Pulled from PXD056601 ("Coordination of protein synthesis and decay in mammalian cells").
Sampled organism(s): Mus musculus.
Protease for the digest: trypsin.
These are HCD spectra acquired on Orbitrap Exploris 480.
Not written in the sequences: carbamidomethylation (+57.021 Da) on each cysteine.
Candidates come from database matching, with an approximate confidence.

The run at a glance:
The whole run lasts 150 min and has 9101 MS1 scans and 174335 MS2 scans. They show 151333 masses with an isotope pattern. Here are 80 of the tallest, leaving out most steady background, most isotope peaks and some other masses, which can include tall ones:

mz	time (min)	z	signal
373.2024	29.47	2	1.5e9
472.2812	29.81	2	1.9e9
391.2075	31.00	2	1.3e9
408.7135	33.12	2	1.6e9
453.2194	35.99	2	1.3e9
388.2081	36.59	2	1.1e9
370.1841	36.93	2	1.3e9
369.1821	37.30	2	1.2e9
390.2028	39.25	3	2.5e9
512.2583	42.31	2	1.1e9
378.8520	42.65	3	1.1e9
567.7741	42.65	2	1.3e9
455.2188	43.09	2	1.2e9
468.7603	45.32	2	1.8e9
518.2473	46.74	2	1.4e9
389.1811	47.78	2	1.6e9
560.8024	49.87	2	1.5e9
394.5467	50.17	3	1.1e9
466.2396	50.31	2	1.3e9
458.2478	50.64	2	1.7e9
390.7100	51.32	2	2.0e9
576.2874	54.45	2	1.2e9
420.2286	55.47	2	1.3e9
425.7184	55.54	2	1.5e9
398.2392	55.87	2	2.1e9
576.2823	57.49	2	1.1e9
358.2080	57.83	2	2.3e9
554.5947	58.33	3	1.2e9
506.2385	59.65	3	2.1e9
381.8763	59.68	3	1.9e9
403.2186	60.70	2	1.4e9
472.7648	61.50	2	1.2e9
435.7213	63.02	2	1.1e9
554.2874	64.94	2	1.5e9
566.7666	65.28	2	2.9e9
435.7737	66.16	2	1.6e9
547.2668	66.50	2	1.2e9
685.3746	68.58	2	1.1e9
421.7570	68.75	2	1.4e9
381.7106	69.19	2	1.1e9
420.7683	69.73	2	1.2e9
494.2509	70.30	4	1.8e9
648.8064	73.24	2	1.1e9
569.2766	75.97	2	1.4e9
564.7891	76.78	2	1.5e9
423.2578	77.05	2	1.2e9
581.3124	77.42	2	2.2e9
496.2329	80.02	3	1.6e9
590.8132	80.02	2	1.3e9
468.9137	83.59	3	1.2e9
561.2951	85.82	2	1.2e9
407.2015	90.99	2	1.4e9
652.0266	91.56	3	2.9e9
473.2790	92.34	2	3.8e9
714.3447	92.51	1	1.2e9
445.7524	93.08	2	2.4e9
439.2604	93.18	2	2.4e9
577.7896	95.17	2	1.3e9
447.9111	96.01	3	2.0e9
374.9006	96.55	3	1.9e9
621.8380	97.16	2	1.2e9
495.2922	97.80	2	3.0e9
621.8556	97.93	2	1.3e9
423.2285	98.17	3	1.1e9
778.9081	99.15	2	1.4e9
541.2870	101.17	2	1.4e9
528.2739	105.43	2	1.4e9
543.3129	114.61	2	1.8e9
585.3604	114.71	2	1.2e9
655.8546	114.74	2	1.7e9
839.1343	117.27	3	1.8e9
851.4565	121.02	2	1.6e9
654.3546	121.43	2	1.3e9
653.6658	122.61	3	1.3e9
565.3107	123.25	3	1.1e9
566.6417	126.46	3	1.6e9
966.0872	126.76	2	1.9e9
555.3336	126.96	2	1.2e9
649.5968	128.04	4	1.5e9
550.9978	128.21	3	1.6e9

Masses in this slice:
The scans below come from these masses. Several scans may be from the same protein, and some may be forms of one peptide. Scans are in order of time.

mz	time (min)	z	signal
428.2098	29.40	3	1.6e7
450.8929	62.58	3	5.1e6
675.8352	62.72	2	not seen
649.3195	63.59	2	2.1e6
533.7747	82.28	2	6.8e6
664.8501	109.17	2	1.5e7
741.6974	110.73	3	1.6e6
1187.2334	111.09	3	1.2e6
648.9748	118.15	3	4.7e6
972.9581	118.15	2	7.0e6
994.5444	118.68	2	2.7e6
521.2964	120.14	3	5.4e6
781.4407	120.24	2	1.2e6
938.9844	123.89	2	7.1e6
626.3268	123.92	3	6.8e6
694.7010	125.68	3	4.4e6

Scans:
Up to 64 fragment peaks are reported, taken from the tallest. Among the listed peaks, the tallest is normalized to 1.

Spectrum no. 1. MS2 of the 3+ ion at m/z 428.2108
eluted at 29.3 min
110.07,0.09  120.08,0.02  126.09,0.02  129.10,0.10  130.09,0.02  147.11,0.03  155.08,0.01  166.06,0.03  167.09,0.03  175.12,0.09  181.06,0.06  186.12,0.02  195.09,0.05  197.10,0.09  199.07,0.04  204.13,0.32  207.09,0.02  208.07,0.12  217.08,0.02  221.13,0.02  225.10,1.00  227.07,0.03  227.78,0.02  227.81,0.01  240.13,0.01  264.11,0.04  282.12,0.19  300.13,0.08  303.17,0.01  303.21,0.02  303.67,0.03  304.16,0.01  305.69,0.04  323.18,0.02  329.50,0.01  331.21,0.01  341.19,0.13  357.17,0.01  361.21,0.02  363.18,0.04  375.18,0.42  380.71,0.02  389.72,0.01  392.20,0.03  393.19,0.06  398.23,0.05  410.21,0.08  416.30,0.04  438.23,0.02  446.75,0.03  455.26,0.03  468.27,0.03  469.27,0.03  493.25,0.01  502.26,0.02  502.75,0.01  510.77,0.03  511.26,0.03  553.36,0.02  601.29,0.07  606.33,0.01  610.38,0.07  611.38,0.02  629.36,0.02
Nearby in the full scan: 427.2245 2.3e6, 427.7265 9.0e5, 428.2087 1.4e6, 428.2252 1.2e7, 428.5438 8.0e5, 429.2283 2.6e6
Call: EDENGQGHLKR, probability 0.90
Source protein: Phosphorylated adapter RNA export protein (Phax, Q9JJT9)
Assigned peaks: 110.07: immonium H; 175.12: y1; 610.38: y5; 398.23: y7++; 305.69: y5++; 416.30: y3; 227.07: b2-H2O; 446.75: y8-NH3++; 455.26: y8++; 511.26: y9-NH3++; 510.77: y9-H2O++; 553.36: y4; 361.21: y6-NH3++; 303.21: y2; 217.08: a2; 389.72: y7-NH3++

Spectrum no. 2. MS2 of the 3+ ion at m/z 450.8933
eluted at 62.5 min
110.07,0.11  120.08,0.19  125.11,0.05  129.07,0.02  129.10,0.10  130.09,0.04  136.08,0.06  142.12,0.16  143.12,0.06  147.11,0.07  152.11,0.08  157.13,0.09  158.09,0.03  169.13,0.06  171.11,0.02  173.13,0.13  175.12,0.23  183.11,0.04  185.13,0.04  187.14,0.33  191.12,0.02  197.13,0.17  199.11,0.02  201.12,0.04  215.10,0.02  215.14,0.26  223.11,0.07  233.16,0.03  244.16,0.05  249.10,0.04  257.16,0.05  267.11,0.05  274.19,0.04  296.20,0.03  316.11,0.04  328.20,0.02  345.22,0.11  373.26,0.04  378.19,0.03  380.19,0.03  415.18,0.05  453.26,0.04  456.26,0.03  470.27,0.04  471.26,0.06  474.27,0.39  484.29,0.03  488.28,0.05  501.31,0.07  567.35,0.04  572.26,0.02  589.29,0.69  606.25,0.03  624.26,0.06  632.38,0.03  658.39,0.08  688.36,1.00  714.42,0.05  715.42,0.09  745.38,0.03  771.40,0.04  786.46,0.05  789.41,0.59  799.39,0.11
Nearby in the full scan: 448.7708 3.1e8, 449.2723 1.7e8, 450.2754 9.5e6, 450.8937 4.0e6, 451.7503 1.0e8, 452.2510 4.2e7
Call: EHIEDPEQVVR, probability 0.90
Source protein: Deoxyhypusine hydroxylase (Dohh, Q99LN9)
Assigned peaks: 175.12: y1; 110.07: immonium H; 501.31: y4; 624.26: b5; 267.11: b2; 257.16: y2-NH3; 274.19: y2; 373.26: y3; 249.10: b2-H2O; 606.25: b5-H2O; 158.09: y1-NH3; 484.29: y4-NH3; 380.19: b3

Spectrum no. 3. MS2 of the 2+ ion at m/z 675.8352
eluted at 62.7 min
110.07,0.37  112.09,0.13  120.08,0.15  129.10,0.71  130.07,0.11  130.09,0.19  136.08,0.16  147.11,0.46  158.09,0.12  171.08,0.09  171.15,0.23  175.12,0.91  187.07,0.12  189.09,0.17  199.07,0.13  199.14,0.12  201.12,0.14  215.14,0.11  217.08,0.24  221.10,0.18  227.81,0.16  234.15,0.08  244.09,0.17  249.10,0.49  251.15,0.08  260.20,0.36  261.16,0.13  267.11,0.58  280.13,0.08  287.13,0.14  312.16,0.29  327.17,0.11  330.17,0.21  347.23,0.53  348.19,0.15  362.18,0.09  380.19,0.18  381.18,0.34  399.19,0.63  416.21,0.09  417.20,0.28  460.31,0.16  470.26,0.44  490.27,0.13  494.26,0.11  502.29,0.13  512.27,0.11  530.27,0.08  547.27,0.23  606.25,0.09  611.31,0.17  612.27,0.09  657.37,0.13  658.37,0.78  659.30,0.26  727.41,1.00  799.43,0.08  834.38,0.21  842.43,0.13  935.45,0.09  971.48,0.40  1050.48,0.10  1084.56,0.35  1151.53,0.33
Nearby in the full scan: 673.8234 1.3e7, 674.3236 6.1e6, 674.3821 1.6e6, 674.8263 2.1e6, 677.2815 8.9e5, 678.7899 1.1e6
The same neutral mass as scan 2, in a different charge state and at about the same time. Shared peaks include that scan's b2, b3 and y1.
Call: EHIEDPEQVVR, probability 0.99
Source protein: Deoxyhypusine hydroxylase (Dohh, Q99LN9)
Assigned peaks: 727.41: y6; 175.12: y1; 267.11: b2; 249.10: b2-H2O; 971.48: y8; 110.07: immonium H; 1084.56: y9; 380.19: b3; 611.31: y10++; 842.43: y7; 112.09: immonium R-NH3; 158.09: y1-NH3; 362.18: b3-H2O; 606.25: b5-H2O

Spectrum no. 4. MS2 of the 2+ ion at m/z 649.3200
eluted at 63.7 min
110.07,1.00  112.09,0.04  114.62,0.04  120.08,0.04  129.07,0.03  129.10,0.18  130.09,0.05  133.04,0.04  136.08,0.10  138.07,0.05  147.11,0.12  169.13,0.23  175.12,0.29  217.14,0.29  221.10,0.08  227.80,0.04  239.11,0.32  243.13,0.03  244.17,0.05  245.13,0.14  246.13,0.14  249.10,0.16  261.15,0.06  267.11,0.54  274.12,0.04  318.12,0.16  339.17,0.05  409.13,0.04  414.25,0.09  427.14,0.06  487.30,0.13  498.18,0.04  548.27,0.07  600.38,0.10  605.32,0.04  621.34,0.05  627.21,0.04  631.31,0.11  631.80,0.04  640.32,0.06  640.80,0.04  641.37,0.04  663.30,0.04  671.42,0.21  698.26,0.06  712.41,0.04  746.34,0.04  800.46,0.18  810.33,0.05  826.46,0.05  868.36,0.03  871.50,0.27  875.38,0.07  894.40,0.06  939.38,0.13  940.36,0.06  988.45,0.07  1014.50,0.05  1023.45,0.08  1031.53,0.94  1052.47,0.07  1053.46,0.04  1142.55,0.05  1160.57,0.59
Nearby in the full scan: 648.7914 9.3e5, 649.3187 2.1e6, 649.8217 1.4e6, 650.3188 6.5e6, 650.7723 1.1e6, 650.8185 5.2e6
Call: HECAEALGAIAR, probability 0.99
Source protein: Deoxyhypusine hydroxylase (Dohh, Q99LN9)
Assigned peaks: 110.07: immonium H; 1031.53: y10; 1160.57: y11; 267.11: b2; 239.11: a2; 175.12: y1; 871.50: y9; 671.42: y7; 800.46: y8; 249.10: b2-H2O; 487.30: y5; 600.38: y6; 1052.47: b10; 427.14: b3; 698.26: b6; 640.32: precursor-H2O++; 1142.55: y11-H2O; 1014.50: y10-NH3; 409.13: b3-H2O; 640.80: precursor-NH3++; 133.04: immonium C(cam); 498.18: b4; 112.09: immonium R-NH3; 868.36: b8; 129.07: int(GA)

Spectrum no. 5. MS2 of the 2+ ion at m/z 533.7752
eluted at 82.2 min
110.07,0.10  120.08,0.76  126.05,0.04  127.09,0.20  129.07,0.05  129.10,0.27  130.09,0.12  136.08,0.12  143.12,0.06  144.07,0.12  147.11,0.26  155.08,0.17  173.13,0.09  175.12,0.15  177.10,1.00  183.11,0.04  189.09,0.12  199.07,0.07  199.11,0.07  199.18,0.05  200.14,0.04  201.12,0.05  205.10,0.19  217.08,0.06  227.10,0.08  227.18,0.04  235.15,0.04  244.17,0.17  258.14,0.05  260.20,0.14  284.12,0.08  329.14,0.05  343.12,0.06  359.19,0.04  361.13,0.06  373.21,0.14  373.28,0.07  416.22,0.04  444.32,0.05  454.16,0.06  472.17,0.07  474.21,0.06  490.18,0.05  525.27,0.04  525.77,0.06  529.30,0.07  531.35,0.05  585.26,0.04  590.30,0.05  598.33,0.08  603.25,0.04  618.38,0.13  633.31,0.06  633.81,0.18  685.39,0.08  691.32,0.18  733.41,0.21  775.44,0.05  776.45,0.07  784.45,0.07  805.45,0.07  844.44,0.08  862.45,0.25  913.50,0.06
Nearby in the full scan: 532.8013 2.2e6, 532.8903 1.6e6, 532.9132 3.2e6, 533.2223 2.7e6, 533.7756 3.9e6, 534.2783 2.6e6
Call: GFEDSSALLK, probability 0.99
Source protein: Deoxyhypusine hydroxylase (Dohh, Q99LN9)
Assigned peaks: 177.10: a2; 120.08: immonium F; 129.10: y1-H2O; 147.11: y1; 862.45: y8; 733.41: y7; 205.10: b2; 260.20: y2; 618.38: y6; 130.09: y1-NH3; 844.44: y8-H2O; 373.28: y3; 361.13: int(DSSA); 531.35: y5; 199.18: int(LL-CO); 444.32: y4; 359.19: int(SSAL); 227.18: int(LL)

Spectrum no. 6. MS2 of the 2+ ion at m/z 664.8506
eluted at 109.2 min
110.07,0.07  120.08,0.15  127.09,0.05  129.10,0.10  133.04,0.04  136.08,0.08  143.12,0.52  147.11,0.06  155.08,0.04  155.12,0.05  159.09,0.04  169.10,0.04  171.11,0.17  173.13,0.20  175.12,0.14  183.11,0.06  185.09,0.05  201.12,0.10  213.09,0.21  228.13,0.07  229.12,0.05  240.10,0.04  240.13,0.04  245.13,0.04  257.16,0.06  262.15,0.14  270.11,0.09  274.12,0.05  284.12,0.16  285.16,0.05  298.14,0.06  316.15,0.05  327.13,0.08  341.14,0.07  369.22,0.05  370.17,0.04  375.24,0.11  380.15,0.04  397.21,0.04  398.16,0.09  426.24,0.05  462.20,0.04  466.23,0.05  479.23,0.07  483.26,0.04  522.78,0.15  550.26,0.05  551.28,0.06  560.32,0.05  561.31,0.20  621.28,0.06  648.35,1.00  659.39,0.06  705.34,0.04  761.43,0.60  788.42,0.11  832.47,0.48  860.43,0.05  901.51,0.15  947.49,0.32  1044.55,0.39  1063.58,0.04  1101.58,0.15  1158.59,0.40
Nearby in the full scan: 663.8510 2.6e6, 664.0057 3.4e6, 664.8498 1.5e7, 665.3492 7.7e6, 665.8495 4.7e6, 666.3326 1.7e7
Call: GLGGPDAISWISR, probability 0.99
Source protein: Deoxyhypusine hydroxylase (Dohh, Q99LN9)
Assigned peaks: 648.35: y5; 761.43: y6; 143.12: a2; 832.47: y7; 1158.59: y11; 1044.55: y9; 947.49: y8; 213.09: int(PD); 173.13: int(IS-CO); 561.31: y4; 171.11: b2; 284.12: int(PDA); 522.78: y9++; 1101.58: y10; 262.15: y2; 175.12: y1; 375.24: y3; 201.12: int(IS); 270.11: int(GPD); 327.13: int(GGPD); 228.13: b3; 341.14: int(GPDA); 479.23: b6-H2O; 183.11: int(IS-H2O); 257.16: a4; 127.09: int(GP-CO); 285.16: b4; 550.26: b7-H2O; 274.12: int(SW); 185.09: int(PD-CO); 155.08: int(GP); 159.09: immonium W; 397.21: int(PDAI); 245.13: y2-NH3
Probably mixed in: IDSILEVVQTGR [z=2] - 229.12: b2; 316.15: b3; 560.32: y5; 659.39: y6; 788.42: y7; 901.51: y8

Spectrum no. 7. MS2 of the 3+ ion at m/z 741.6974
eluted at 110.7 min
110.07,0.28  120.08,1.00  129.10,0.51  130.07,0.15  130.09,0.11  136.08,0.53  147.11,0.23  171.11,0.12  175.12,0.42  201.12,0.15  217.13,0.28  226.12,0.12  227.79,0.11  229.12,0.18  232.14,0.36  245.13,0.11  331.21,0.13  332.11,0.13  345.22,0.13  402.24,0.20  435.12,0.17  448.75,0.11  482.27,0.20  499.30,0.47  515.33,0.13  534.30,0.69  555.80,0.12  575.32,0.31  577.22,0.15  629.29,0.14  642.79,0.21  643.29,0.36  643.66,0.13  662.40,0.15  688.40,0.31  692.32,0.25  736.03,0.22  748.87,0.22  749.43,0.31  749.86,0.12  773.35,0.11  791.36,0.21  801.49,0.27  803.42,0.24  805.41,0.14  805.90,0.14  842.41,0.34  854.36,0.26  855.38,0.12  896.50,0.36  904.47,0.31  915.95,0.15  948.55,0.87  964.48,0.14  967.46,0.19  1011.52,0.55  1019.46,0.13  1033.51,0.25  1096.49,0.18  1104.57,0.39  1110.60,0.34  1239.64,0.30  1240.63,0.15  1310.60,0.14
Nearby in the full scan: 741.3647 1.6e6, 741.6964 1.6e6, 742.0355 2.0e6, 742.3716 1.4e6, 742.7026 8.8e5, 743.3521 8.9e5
Call: QYSTDPVVEVAETCQLAVGR as its M+1 isotope, probability 0.99
Source protein: Deoxyhypusine hydroxylase (Dohh, Q99LN9)
Assigned peaks: 136.08: immonium Y; 175.12: y1; 1104.57: y10; 232.14: y2; 904.47: y8; 1033.51: y9; 803.42: y7; 791.36: b7; 402.24: y4; 577.22: b5-H2O; 805.41: y15-H2O++; 805.90: y15-NH3++; 515.33: y5; 331.21: y3; 1019.46: b9; 773.35: b7-H2O

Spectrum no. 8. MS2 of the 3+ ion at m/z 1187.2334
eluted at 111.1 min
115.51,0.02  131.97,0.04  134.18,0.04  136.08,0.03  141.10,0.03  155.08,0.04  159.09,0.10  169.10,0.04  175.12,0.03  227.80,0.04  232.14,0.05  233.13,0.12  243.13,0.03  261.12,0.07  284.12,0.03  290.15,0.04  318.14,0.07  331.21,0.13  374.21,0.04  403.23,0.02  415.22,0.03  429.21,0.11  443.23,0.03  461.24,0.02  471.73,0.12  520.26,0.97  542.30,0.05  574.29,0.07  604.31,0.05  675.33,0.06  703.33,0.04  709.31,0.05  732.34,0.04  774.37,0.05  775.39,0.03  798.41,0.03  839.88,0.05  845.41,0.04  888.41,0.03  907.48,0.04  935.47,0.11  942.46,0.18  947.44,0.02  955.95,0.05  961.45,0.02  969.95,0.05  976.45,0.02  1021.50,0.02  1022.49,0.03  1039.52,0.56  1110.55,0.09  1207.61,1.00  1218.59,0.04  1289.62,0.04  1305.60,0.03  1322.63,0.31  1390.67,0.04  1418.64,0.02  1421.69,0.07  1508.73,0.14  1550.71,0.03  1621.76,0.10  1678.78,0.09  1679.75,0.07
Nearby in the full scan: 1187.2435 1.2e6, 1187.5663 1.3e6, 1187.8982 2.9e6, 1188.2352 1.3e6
Call: LEWLQQHPGEATCAGPYLSVDPAPPAAEQDVGR, probability 0.99
Source protein: Deoxyhypusine hydroxylase (Dohh, Q99LN9)
Assigned peaks: 1207.61: y12; 520.26: y10++; 1039.52: y10; 1322.63: y13; 942.46: y9; 1508.73: y15; 331.21: y3; 471.73: y9++; 233.13: int(PY-CO); 935.47: b7; 429.21: b3; 159.09: immonium W; 1621.76: b14; 1678.78: b15; 1110.55: y11; 261.12: int(PY); 1421.69: y14; 318.14: int(GPY); 574.29: y5; 675.33: int(PYLSVD); 774.37: y7; 839.88: b15++; 604.31: y12++; 542.30: b4; 969.95: b17++; 232.14: y2; 845.41: y8; 703.33: y6; 155.08: int(PG); 169.10: int(PA); 1289.62: b11; 1218.59: b10; 1390.67: b12; 374.21: int(PYL); 907.48: a7; 175.12: y1; 1022.49: y10-NH3; 243.13: b2; 1550.71: b13; 888.41: b16++; 1305.60: y13-NH3; 141.10: int(PA-CO); 136.08: immonium Y; 284.12: int(PGE); 415.22: int(LSVD); 798.41: b6; 461.24: int(PYLS); 1021.50: y10-H2O

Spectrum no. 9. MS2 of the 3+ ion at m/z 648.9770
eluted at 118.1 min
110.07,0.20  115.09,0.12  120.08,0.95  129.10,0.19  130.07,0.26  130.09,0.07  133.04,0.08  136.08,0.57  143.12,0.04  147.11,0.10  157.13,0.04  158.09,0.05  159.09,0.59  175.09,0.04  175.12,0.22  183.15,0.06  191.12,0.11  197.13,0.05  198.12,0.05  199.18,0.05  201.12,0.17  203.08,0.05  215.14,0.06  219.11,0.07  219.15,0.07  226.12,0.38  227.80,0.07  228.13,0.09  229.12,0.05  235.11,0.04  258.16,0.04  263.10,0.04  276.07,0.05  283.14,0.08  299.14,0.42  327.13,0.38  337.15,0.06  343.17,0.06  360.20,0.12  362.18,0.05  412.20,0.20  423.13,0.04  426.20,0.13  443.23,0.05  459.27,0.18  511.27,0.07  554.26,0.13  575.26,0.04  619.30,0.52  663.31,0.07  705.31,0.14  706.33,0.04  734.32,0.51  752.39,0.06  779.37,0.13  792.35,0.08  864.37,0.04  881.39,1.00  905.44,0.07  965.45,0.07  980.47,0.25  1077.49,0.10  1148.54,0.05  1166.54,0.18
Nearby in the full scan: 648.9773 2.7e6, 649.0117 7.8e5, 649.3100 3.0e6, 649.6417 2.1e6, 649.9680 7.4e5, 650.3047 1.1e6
Call: YYVQPQWVFDCVNAR, probability 0.90
Source protein: Pescadillo homolog (Pes1, Q9EQ61)
Assigned peaks: 881.39: y7; 120.08: immonium F; 159.09: immonium W; 136.08: immonium Y; 619.30: y5; 734.32: y6; 299.14: a2; 327.13: b2; 226.12: int(QP); 980.47: y8; 175.12: y1; 412.20: int(PQW); 459.27: y4; 1166.54: y9; 779.37: b6; 554.26: b4; 426.20: b3; 360.20: y3; 228.13: int(VQ); 133.04: immonium C(cam); 965.45: b7; 511.27: int(PQWV); 343.17: y3-NH3; 198.12: int(QP-CO); 1148.54: y9-H2O; 158.09: y1-NH3; 276.07: int(DC); 575.26: y9-NH3++; 423.13: int(FDC); 263.10: int(FD); 864.37: y7-NH3

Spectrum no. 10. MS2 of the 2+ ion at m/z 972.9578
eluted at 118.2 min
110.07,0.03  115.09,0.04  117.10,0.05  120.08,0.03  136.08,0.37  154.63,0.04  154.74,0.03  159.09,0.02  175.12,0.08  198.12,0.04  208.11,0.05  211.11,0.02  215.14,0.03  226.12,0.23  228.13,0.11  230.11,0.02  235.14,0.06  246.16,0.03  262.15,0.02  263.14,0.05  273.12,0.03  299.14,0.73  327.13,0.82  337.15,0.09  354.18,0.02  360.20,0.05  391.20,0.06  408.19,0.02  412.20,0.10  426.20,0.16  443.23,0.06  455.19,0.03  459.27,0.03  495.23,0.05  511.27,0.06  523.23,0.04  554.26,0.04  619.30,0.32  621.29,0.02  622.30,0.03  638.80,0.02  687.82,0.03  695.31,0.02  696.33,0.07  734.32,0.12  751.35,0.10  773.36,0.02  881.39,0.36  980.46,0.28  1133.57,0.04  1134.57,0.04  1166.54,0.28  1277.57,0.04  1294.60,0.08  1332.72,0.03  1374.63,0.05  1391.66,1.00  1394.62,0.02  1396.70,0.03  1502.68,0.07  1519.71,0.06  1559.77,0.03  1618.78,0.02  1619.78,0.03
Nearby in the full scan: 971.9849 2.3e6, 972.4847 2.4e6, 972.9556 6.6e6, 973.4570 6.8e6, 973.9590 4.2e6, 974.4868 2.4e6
The same neutral mass as scan 9, in a different charge state and at about the same time. The peaks in common include that scan's y1, y3, y4, y5, y6, y7, y8 and y9.
Call: YYVQPQWVFDCVNAR, probability 0.99
Source protein: Pescadillo homolog (Pes1, Q9EQ61)
Assigned peaks: 1391.66: y11; 327.13: b2; 299.14: a2; 136.08: immonium Y; 881.39: y7; 619.30: y5; 1166.54: y9; 980.46: y8; 226.12: int(QP); 426.20: b3; 734.32: y6; 228.13: int(VQ); 751.35: y12-H2O++; 412.20: int(PQW); 1294.60: y10; 175.12: y1; 696.33: y11++; 1502.68: y12-NH3; 1519.71: y12; 235.14: int(YV-CO); 511.27: int(PQWV); 391.20: int(YVQ); 1374.63: y11-NH3; 263.14: int(YV); 360.20: y3; 1277.57: y10-NH3; 198.12: int(QP-CO); 554.26: b4; 120.08: immonium F; 246.16: y2; 459.27: y4; 687.82: y11-NH3++; 1619.78: y13 13C; 354.18: int(QPQ); 159.09: immonium W; 773.36: int(PQWVFD); 1618.78: y13; 408.19: b3-H2O; 638.80: y10-H2O++

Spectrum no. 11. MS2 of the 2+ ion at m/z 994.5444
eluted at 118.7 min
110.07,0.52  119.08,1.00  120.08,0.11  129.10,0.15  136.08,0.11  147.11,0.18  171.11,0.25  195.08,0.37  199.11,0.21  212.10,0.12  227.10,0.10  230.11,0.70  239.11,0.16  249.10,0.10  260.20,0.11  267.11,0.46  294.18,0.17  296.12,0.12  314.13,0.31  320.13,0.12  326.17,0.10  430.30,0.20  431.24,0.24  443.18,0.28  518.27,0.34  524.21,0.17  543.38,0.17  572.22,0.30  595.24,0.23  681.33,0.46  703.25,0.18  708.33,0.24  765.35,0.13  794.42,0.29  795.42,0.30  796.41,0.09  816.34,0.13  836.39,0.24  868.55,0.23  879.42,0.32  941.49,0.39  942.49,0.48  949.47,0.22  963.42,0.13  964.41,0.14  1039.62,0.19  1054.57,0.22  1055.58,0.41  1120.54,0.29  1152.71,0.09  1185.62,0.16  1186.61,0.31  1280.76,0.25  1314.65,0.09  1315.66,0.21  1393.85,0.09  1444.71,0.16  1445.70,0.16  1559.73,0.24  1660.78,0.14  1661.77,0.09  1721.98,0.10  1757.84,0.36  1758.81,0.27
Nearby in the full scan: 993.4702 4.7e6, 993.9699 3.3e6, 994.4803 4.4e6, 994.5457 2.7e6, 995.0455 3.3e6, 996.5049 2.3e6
Call: HEAGEALGAIGNPEVLGLLK, probability 0.99
Source protein: Deoxyhypusine hydroxylase (Dohh, Q99LN9)
Assigned peaks: 110.07: immonium H; 267.11: b2; 1120.54: b12; 1280.76: y13; 836.39: b9; 708.33: b7; 868.55: y8; 595.24: b6; 949.47: b10; 430.30: y4; 1039.62: y10; 147.11: y1; 524.21: b5; 543.38: y5; 1445.70: b15; 239.11: a2; 129.10: y1-H2O; 765.35: b8; 320.13: b3-H2O; 260.20: y2; 249.10: b2-H2O; 326.17: int(PEV); 1721.98: y18; 1152.71: y11; 1393.85: y14
Probably mixed in: TQPTDEEMLFIYSHFK [z=2] - 230.11: b2; 294.18: y2; 431.24: y3; 518.27: y4; 681.33: y5; 794.42: y6; 941.49: y7; 1054.57: y8; 1185.62: y9; 1314.65: y10

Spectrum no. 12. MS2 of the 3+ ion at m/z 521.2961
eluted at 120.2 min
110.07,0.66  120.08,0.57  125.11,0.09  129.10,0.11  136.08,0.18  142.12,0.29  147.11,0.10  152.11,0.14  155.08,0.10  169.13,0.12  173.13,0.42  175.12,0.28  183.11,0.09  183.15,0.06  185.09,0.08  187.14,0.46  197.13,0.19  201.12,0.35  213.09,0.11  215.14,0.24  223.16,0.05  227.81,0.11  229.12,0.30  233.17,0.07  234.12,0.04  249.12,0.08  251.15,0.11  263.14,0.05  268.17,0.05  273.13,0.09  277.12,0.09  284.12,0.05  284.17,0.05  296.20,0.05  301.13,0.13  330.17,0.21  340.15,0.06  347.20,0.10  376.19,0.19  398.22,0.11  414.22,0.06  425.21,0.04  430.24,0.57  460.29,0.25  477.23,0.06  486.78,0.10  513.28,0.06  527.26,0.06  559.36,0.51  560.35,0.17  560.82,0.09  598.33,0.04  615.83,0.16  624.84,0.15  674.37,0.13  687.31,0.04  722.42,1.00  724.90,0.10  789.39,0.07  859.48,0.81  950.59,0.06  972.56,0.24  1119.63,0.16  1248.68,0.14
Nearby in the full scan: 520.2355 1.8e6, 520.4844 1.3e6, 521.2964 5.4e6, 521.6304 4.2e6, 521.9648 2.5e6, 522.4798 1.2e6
Call: LTVEFLHYVITAR, probability 0.99
Source protein: Pescadillo homolog (Pes1, Q9EQ61)
Assigned peaks: 722.42: y6; 859.48: y7; 110.07: immonium H; 430.24: y7++; 120.08: immonium F; 559.36: y5; 187.14: a2; 173.13: int(TV-CO); 201.12: int(TV); 229.12: int(VE); 175.12: y1; 460.29: y4; 972.56: y8; 215.14: b2; 330.17: int(TVE); 376.19: int(VEF); 197.13: b2-H2O; 136.08: immonium Y; 615.83: y10-H2O++; 1119.63: y9; 624.84: y10++; 1248.68: y10; 674.37: y11++; 301.13: int(HY); 251.15: int(LH); 398.22: int(FLH); 347.20: y3; 486.78: y8++; 724.90: y12++; 183.11: int(TV-H2O); 273.13: int(HY-CO); 277.12: int(EF); 249.12: int(EF-CO); 477.23: int(TVEF); 527.26: int(EFLH); 513.28: int(LHYV); 414.22: int(LHY); 263.14: int(YV); 296.20: b3-H2O; 223.16: int(LH-CO)

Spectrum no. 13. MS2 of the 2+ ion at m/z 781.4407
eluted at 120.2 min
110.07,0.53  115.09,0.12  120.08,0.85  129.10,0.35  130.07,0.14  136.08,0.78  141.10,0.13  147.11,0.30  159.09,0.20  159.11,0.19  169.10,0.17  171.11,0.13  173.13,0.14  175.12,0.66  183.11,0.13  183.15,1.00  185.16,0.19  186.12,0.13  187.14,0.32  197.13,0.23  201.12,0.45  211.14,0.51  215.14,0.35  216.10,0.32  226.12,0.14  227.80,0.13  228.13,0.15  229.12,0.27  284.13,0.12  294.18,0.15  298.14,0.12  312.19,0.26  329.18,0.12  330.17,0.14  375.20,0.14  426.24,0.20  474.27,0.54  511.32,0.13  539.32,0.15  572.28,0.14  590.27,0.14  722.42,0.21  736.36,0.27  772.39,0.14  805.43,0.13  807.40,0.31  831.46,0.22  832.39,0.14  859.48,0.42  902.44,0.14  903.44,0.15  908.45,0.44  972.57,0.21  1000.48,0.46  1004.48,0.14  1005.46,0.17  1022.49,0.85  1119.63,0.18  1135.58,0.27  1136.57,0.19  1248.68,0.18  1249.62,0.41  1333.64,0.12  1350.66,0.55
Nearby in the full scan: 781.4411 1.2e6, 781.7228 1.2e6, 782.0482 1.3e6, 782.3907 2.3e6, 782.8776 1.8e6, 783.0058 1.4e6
Same neutral mass as scan 12, at another charge and at about the same time. Recurring here: that scan's b2, y1, y6, y7, y8, y9 and y10.
Call: LTVEFLHYVITAR, probability 0.99
Source protein: Pescadillo homolog (Pes1, Q9EQ61)
Assigned peaks: 120.08: immonium F; 136.08: immonium Y; 175.12: y1; 110.07: immonium H; 859.48: y7; 215.14: b2; 187.14: a2; 197.13: b2-H2O; 722.42: y6; 972.57: y8; 1248.68: y10; 1119.63: y9; 330.17: int(TVE)

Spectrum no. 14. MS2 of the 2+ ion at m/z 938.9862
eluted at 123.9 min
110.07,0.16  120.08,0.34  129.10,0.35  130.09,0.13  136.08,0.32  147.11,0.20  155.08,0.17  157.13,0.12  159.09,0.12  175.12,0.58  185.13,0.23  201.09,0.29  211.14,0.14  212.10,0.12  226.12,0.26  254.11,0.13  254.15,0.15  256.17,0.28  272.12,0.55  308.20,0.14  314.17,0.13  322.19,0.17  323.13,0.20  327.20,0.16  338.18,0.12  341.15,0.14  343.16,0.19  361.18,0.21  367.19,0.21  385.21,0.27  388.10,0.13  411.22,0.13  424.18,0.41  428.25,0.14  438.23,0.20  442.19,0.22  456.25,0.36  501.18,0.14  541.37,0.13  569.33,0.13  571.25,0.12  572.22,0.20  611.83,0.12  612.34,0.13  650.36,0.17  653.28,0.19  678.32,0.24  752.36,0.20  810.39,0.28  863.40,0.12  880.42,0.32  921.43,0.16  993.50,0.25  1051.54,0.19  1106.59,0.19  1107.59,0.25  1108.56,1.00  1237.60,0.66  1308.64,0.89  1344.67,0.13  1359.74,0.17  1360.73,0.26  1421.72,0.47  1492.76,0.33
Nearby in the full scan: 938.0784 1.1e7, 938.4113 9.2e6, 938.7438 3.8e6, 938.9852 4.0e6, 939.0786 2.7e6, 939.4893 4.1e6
Call: EAALALAEGLQCGSALFR, probability 0.99
Source protein: Deoxyhypusine hydroxylase (Dohh, Q99LN9)
Assigned peaks: 1108.56: y10; 1308.64: y12; 1237.60: y11; 175.12: y1; 272.12: b3; 1421.72: y13; 456.25: b5; 120.08: immonium F; 1492.76: y14; 201.09: b2; 810.39: y7; 256.17: int(AAL); 385.21: b4; 185.13: int(AL); 367.19: b4-H2O; 438.23: b5-H2O; 1051.54: y9; 322.19: y2; 650.36: y6; 921.43: y8-NH3; 327.20: int(AALA); 428.25: a5; 569.33: b6; 314.17: int(LAE); 254.11: b3-H2O; 157.13: int(AL-CO)

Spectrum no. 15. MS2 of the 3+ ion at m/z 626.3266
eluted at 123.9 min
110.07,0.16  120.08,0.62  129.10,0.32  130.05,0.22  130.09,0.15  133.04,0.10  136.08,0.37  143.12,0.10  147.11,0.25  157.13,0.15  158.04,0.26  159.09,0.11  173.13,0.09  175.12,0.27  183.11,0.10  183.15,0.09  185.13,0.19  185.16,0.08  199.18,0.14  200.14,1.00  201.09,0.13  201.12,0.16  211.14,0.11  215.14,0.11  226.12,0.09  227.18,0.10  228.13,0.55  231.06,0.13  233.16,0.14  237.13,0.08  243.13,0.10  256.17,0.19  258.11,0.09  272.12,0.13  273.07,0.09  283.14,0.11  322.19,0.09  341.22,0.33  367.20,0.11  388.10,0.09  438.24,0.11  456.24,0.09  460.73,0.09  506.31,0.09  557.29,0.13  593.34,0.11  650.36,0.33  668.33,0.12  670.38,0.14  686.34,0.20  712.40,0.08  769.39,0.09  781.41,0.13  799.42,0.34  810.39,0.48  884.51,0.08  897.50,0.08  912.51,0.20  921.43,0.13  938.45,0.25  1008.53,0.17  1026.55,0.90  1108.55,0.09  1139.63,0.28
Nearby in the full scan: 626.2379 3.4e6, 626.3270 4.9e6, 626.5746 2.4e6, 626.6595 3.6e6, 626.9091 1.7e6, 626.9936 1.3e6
Same neutral mass as scan 14, at another charge and at about the same time. Shared peaks include scan 14's b2, b3, b5, y1, y2, y6, y7 and y10.
Call: EAALALAEGLQCGSALFR, probability 0.99
Source protein: Deoxyhypusine hydroxylase (Dohh, Q99LN9)
Assigned peaks: 120.08: immonium F; 810.39: y7; 650.36: y6; 175.12: y1; 938.45: y8; 256.17: int(AAL); 201.09: b2; 921.43: y8-NH3; 272.12: b3; 593.34: y5; 438.24: b5-H2O; 367.20: b4-H2O; 133.04: immonium C(cam); 460.73: y8-H2O++; 258.11: int(AEG); 506.31: y4; 456.24: b5; 322.19: y2; 1108.55: y10

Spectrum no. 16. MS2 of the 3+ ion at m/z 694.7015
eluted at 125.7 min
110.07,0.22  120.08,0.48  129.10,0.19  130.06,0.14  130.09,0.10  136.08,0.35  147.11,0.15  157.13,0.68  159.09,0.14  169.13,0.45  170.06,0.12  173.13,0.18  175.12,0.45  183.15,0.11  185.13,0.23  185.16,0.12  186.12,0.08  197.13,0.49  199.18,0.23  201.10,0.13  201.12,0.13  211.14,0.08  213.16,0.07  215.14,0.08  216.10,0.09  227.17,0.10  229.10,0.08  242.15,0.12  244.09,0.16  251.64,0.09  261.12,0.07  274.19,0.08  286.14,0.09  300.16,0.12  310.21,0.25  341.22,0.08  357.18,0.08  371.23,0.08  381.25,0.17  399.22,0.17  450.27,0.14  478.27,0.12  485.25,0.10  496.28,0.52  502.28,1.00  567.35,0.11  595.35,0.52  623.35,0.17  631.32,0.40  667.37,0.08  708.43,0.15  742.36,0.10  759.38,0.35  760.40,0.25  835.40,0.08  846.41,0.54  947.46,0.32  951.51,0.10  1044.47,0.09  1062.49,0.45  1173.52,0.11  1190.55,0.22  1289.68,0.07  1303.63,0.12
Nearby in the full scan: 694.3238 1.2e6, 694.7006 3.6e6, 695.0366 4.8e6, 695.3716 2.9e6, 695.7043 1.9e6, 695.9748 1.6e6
Call: AIPVLADVLQDTSQEPMVR, probability 0.99
Source protein: Deoxyhypusine hydroxylase (Dohh, Q99LN9)
Assigned peaks: 502.28: y4; 157.13: a2; 846.41: y7; 595.35: int(PVLADV); 496.28: int(PVLAD); 197.13: int(PV); 175.12: y1; 1062.49: y9; 169.13: int(PV-CO); 631.32: y5; 759.38: y6; 947.46: y8; 310.21: int(IPV); 185.13: b2; 1190.55: y10; 381.25: b4; 399.22: int(VLAD); 244.09: int(QD); 185.16: int(VL-CO); 242.15: int(LQ); 1303.63: y11; 300.16: int(LAD); 1173.52: y10-NH3; 183.15: int(IP-CO); 742.36: y6-NH3; 485.25: y4-NH3; 216.10: int(SQ); 286.14: int(ADV); 251.64: y4++; 1044.47: y9-H2O; 211.14: int(IP); 357.18: int(LQD); 341.22: int(VLQ); 274.19: y2; 213.16: int(VL)

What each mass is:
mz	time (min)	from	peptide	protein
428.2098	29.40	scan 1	EDENGQGHLKR	Phax
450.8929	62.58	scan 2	EHIEDPEQVVR	Dohh
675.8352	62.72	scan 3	EHIEDPEQVVR	Dohh
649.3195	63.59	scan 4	HECAEALGAIAR	Dohh
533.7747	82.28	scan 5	GFEDSSALLK	Dohh
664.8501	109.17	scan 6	GLGGPDAISWISR	Dohh
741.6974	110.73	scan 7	QYSTDPVVEVAETCQLAVGR as its M+1 isotope	Dohh
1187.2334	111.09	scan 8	LEWLQQHPGEATCAGPYLSVDPAPPAAEQDVGR	Dohh
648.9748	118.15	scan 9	YYVQPQWVFDCVNAR	Pes1
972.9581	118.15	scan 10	YYVQPQWVFDCVNAR	Pes1
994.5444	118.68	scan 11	HEAGEALGAIGNPEVLGLLK	Dohh
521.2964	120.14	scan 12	LTVEFLHYVITAR	Pes1
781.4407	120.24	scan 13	LTVEFLHYVITAR	Pes1
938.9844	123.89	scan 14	EAALALAEGLQCGSALFR	Dohh
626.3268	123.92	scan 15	EAALALAEGLQCGSALFR	Dohh
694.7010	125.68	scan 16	AIPVLADVLQDTSQEPMVR	Dohh

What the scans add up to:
- Scans 2, 3, 4, 5, 6, 7, 8, 11, 14, 15 and 16: 9 peptides of Deoxyhypusine hydroxylase (Dohh, Q99LN9). These scans cover residues 33-55, 70-161, 190-207, 241-252 and 261-271 of its 302 residues.
- Scans 9, 10, 12 and 13: 2 peptides of Pescadillo homolog (Pes1, Q9EQ61). These scans cover residues 164-176 and 390-404 of its 584 residues.